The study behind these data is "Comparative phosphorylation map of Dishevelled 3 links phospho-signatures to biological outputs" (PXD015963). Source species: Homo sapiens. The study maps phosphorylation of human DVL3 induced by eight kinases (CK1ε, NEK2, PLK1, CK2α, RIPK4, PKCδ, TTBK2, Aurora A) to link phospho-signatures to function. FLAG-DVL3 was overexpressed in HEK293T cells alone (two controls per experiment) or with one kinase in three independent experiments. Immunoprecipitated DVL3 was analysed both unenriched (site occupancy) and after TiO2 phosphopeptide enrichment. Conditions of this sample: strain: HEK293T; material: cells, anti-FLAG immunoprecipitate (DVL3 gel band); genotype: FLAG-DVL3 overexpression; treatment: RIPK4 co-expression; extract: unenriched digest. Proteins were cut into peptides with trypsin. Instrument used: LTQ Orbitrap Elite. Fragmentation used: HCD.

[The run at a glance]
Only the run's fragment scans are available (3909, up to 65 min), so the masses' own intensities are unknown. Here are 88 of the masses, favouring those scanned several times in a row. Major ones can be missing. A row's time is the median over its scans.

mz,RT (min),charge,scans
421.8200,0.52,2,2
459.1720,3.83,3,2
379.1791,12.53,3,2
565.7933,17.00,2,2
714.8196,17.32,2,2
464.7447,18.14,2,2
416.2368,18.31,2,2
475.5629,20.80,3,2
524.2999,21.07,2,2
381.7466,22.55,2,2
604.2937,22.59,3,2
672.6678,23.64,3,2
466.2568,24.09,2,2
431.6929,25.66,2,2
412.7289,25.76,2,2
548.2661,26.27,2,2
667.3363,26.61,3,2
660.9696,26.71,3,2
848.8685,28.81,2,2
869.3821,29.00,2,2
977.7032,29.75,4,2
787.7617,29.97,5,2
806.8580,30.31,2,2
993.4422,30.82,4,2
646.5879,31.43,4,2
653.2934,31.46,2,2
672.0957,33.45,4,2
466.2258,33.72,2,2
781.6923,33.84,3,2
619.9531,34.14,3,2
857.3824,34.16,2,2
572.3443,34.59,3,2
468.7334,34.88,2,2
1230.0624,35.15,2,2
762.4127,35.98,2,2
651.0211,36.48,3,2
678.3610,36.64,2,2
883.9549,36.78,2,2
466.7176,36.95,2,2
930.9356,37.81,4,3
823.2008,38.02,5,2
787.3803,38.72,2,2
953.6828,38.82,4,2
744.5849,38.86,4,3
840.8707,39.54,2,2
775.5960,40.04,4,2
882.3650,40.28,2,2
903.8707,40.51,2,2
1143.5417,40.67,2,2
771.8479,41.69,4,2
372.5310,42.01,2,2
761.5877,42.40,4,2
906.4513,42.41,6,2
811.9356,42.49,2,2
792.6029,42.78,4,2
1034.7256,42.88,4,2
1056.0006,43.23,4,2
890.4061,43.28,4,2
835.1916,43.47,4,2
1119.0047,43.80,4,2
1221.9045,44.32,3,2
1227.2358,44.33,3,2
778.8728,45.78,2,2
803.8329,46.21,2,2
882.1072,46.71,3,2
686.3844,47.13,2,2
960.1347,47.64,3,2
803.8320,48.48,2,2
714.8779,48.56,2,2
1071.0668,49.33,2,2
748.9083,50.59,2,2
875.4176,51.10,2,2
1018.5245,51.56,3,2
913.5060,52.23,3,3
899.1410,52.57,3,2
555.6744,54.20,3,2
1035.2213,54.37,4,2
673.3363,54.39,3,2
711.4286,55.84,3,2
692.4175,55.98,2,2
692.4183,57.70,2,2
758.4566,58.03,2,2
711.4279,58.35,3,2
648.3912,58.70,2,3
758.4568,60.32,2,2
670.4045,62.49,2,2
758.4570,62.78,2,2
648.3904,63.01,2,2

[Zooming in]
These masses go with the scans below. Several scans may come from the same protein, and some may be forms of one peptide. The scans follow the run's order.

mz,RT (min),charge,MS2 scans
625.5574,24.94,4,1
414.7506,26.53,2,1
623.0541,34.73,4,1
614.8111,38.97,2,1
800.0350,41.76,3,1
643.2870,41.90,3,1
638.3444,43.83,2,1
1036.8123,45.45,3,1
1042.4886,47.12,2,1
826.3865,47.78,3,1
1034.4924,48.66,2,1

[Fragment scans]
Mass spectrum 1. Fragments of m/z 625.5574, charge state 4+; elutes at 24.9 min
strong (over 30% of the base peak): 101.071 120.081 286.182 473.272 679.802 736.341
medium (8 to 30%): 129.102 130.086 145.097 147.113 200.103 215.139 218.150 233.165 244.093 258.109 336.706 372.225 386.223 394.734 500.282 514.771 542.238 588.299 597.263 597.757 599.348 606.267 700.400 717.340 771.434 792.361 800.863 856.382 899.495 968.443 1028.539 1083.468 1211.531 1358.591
Putative peptide: KKDQVTAQEIFQDNHEDGPTAK, 99%
Assigned peaks:
147.113 y1
218.150 y2
473.272 y5
588.299 y6
717.340 y7
968.443 y9
1083.468 y10
542.238 y10²⁺
1211.531 y11
606.267 y11²⁺
1358.591 y12
679.802 y12²⁺
736.341 y13²⁺
800.863 y14²⁺
129.102 b2²⁺
372.225 b3
500.282 b4
599.348 b5
700.400 b6
771.434 b7
386.223 b7²⁺
899.495 b8
1028.539 b9
514.771 b9²⁺
130.086 y1-NH3
597.263 y11-H2O²⁺
597.757 y11-NH3²⁺
856.382 y15-NH3²⁺
200.103 internal AQ
244.093 internal DQ
258.109 internal QE
101.071 Q immonium
120.081 F immonium

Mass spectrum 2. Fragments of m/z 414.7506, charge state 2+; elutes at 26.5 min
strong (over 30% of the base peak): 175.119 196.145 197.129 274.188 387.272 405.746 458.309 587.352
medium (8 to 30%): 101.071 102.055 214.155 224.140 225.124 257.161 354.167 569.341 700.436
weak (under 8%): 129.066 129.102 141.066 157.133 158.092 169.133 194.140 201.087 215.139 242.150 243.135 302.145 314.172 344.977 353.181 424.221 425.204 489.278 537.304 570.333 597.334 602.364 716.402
Putative peptide: QLEAIVR, 99%
Assigned peaks:
175.119 y1
274.188 y2
387.272 y3
458.309 y4
587.352 y5
700.436 y6
242.150 b2
158.092 y1-NH3
257.161 y2-NH3
569.341 y5-H2O
224.140 b2-H2O
225.124 b2-NH3
353.181 b3-H2O
354.167 b3-NH3
424.221 b4-H2O
425.204 b4-NH3
537.304 b5-H2O
101.071 a1
214.155 a2
405.746 precursor-H2O²⁺
201.087 internal EA
215.139 internal LE-CO
243.135 internal LE
314.172 internal LEA
102.055 E immonium

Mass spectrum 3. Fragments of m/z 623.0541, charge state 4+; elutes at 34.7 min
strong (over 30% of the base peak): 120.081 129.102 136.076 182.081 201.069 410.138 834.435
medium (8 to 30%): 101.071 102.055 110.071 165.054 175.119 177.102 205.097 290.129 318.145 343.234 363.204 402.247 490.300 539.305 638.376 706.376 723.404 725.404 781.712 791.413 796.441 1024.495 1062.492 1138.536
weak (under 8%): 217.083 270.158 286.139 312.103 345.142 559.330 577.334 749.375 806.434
Putative peptide: FGPDTQHLVLNENC[+125.0477]ASVHNLR, 90%
Assigned peaks:
175.119 y1
402.247 y3
539.305 y4
270.158 y4²⁺
638.376 y5
725.404 y6
363.204 y6²⁺
796.441 y7
1024.495 y8
1138.536 y9
205.097 b2
177.102 a2
345.142 internal DTQ
101.071 Q immonium
102.055 E immonium
110.071 H immonium
120.081 F immonium

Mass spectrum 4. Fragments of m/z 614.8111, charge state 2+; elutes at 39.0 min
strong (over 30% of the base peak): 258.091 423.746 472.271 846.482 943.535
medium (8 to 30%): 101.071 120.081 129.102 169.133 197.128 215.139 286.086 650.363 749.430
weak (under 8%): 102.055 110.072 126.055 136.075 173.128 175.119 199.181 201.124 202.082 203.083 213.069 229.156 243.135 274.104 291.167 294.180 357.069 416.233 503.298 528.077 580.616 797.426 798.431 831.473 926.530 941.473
Putative peptide: GC[+125.0477]PPVFNTLR, 90%
Assigned peaks:
175.119 y1
503.298 y4
650.363 y5
749.430 y6
846.482 y7
423.746 y7²⁺
943.535 y8
472.271 y8²⁺
286.086 b2
258.091 a2
169.133 internal PV-CO
197.128 internal PV
215.139 internal TL
294.180 internal PPV
120.081 F immonium

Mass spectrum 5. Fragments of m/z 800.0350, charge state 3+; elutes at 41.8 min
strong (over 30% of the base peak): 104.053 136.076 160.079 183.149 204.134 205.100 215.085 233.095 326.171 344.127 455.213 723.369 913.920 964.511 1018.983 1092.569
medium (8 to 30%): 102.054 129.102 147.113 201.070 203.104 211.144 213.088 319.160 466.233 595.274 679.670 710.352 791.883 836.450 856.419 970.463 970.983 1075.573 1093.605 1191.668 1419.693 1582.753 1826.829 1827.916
Putative peptide: MTEPIDEYC[+125.0477]VQQLKEFDGK, 90%
Assigned peaks:
147.113 y1
204.134 y2
319.160 y3
466.233 y4
595.274 y5
723.369 y6
836.450 y7
964.511 y8
1092.569 y9
1419.693 y11
710.352 y11²⁺
1582.753 y12
791.883 y12²⁺
1826.829 y14
913.920 y14²⁺
970.463 y15²⁺
1018.983 y16²⁺
233.095 b2
129.102 y1-H2O
215.085 b2-H2O
344.127 b3-H2O
205.100 a2
183.149 internal PI-CO
211.144 internal PI
326.171 internal PID
455.213 internal EPID
102.054 E immonium
104.053 M immonium
136.076 Y immonium

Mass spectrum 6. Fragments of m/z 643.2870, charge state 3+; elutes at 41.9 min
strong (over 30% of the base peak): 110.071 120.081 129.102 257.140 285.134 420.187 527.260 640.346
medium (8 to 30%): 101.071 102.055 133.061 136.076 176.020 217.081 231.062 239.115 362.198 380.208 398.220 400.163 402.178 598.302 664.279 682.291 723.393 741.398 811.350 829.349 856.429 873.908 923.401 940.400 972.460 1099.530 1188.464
Putative peptide: HFIEITDDQFDFHTY, 99%
Assigned peaks:
420.187 y3
682.291 y5
829.349 y6
285.134 b2
398.220 b3
527.260 b4
640.346 b5
741.398 b6
856.429 b7
873.908 b14²⁺
402.178 y3-H2O
664.279 y5-H2O
811.350 y6-H2O
940.400 y7-NH3
380.208 b3-H2O
723.393 b6-H2O
362.198 b6-H2O²⁺
257.140 a2
217.081 internal TD
231.062 internal DD
239.115 internal HT
400.163 internal DFH
101.071 Q immonium
102.055 E immonium
110.071 H immonium
120.081 F immonium
136.076 Y immonium

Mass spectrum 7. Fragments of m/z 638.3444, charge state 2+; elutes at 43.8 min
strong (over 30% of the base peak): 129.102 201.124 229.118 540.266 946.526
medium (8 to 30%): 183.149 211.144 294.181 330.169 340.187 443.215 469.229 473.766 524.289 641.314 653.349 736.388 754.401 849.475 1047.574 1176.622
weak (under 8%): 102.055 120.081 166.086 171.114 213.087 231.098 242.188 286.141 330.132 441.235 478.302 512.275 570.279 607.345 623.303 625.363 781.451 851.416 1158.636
Putative peptide: VETPLEEAIKF, 99%
Assigned peaks:
166.086 y1
294.181 y2
478.302 y4
607.345 y5
736.388 y6
849.475 y7
946.526 y8
473.766 y8²⁺
1047.574 y9
524.289 y9²⁺
1176.622 y10
229.118 b2
330.169 b3
851.416 b8-H2O
201.124 a2
183.149 internal PL-CO
211.144 internal PL
213.087 internal ET-H2O
231.098 internal ET
242.188 internal IK
330.132 internal EEA
340.187 internal PLE
441.235 internal ETPL
443.215 internal LEEA
469.229 internal PLEE
540.266 internal PLEEA
653.349 internal PLEEAI
102.055 E immonium
120.081 F immonium

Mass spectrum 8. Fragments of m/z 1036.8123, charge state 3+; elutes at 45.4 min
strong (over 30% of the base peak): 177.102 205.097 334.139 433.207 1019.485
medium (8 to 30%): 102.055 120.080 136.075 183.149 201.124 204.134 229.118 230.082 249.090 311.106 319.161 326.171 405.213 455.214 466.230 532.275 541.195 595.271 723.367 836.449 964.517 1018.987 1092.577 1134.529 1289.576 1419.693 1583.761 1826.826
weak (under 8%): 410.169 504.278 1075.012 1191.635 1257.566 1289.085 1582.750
Against scan 5, this peptide measures about 710.33 Da heavier. Shared peaks include scan 5's y6, y7, y8, y9, y11, y12, y14 and y16²⁺.
Putative peptide: GFEVVYM[+15.9949]TEPIDEYC[+125.0477]VQQLKEFDGK, 90%
Assigned peaks:
204.134 y2
319.161 y3
466.230 y4
595.271 y5
723.367 y6
836.449 y7
964.517 y8
1092.577 y9
1191.635 y10
1419.693 y11
1582.750 y12
1826.826 y14
1018.987 y16²⁺
1289.085 y20²⁺
205.097 b2
334.139 b3
433.207 b4
532.275 b5
177.102 a2
405.213 a4
504.278 a5
201.124 internal EV-CO
229.118 internal EV
249.090 internal M[+15.9949]T
311.106 internal YM[+15.9949]
326.171 internal PID
455.214 internal EPID
541.195 internal YM[+15.9949]TE
102.055 E immonium
120.080 F immonium
136.075 Y immonium
1019.485 y16²⁺ iso1
1289.576 y20²⁺ iso1
1583.761 y12 iso1

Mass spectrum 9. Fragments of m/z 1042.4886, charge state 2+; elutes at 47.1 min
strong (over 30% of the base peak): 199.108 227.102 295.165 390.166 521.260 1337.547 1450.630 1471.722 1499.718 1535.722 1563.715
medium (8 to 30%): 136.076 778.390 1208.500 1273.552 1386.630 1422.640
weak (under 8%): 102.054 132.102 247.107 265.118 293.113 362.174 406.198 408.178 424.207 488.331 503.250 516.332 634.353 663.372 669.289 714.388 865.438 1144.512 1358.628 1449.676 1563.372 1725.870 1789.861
Putative peptide: RVFIM[+15.9949]DSC[+125.0477]DELIPEYL, 90%
Assigned peaks:
132.102 y1
295.165 y2
424.207 y3
521.260 y4
516.332 b4
778.390 b6
1208.500 b9
1337.547 b10
1450.630 b11
1563.715 b12
406.198 y3-H2O
503.250 y4-H2O
714.388 b6-CH4SO
1144.512 b9-CH4SO
1273.552 b10-CH4SO
1386.630 b11-CH4SO
1499.718 b12-CH4SO
488.331 a4
1422.640 a11
1535.722 a12
199.108 internal PE-CO
227.102 internal PE
265.118 internal EY-CO
293.113 internal EY
390.166 internal PEY
102.054 E immonium
136.076 Y immonium

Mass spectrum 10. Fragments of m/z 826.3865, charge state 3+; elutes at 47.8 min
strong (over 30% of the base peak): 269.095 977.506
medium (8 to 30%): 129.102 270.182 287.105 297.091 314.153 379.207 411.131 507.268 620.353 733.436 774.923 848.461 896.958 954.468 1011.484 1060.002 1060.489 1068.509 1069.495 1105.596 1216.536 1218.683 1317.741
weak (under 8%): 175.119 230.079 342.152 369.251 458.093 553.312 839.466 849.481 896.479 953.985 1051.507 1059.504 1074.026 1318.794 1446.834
Putative peptide: C[+125.0477]LNDDDETEVLKEDIIQGFR, 90%
Assigned peaks:
175.119 y1
379.207 y3
507.268 y4
620.353 y5
733.436 y6
848.461 y7
977.506 y8
1105.596 y9
553.312 y9²⁺
1218.683 y10
1317.741 y11
953.985 y16²⁺
1011.484 y17²⁺
1068.509 y18²⁺
342.152 b2
1059.504 y18-H2O²⁺
1060.002 y18-NH3²⁺
1069.495 b18-H2O²⁺
314.153 a2
230.079 internal ND

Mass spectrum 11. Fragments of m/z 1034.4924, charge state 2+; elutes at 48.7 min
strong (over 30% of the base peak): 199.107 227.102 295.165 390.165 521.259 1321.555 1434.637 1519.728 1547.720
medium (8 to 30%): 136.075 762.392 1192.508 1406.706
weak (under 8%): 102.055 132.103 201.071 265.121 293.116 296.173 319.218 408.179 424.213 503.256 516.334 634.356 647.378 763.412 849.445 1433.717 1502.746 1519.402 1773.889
Compared with scan 9, the neutral mass is about 15.99 Da lighter. Recurring here: that scan's b4, y1, y2, y3 and y4. Shifted by that mass: scan 9's b6 to 762.392, b9 to 1192.508, b10 to 1321.555, b11 to 1434.637, b12 to 1547.720.
Putative peptide: RVFIMDSC[+125.0477]DELIPEYL, 90%
Assigned peaks:
132.103 y1
295.165 y2
424.213 y3
521.259 y4
634.356 y5
516.334 b4
647.378 b5
762.392 b6
849.445 b7
1192.508 b9
1321.555 b10
1434.637 b11
1547.720 b12
503.256 y4-H2O
1519.728 a12
199.107 internal PE-CO
227.102 internal PE
390.165 internal PEY
102.055 E immonium
136.075 Y immonium

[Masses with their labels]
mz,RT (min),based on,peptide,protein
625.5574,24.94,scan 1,KKDQVTAQEIFQDNHEDGPTAK,XRCC5
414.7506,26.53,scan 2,QLEAIVR,MCM5
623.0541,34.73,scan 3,FGPDTQHLVLNENC[+125.0477]ASVHNLR,ELAC2
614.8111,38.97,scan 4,GC[+125.0477]PPVFNTLR,NAA15
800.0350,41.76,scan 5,MTEPIDEYC[+125.0477]VQQLKEFDGK,HSP90AB1 (or a close relative)
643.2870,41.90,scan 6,HFIEITDDQFDFHTY,NAA15
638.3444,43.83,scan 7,VETPLEEAIKF,NAA15
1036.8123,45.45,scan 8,GFEVVYM[+15.9949]TEPIDEYC[+125.0477]VQQLKEFDGK,HSP90AB1 (or a close relative)
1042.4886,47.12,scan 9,RVFIM[+15.9949]DSC[+125.0477]DELIPEYL,HSP90AB1 (or a close relative)
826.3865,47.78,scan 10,C[+125.0477]LNDDDETEVLKEDIIQGFR,XRCC5
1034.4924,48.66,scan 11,RVFIMDSC[+125.0477]DELIPEYL,HSP90AB1 (or a close relative)

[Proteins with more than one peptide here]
- Scans 1 and 10: 2 peptides of X-ray repair cross-complementing protein 5 (XRCC5, P13010). These scans cover residues 296-315 and 544-565 of its 732 residues.
- Scans 4, 6 and 7: 3 peptides of N-alpha-acetyltransferase 15, NatA auxiliary subunit (NAA15, Q9BXJ9). These scans cover residues 321-330, 514-528 and 650-660 of its 866 residues.
- Scans 5, 8, 9 and 11: 3 peptides of Heat shock protein HSP 90-beta (HSP90AB1, P08238). These scans cover residues 359-374 and 507-531 of its 724 residues. Each could also come from a close relative.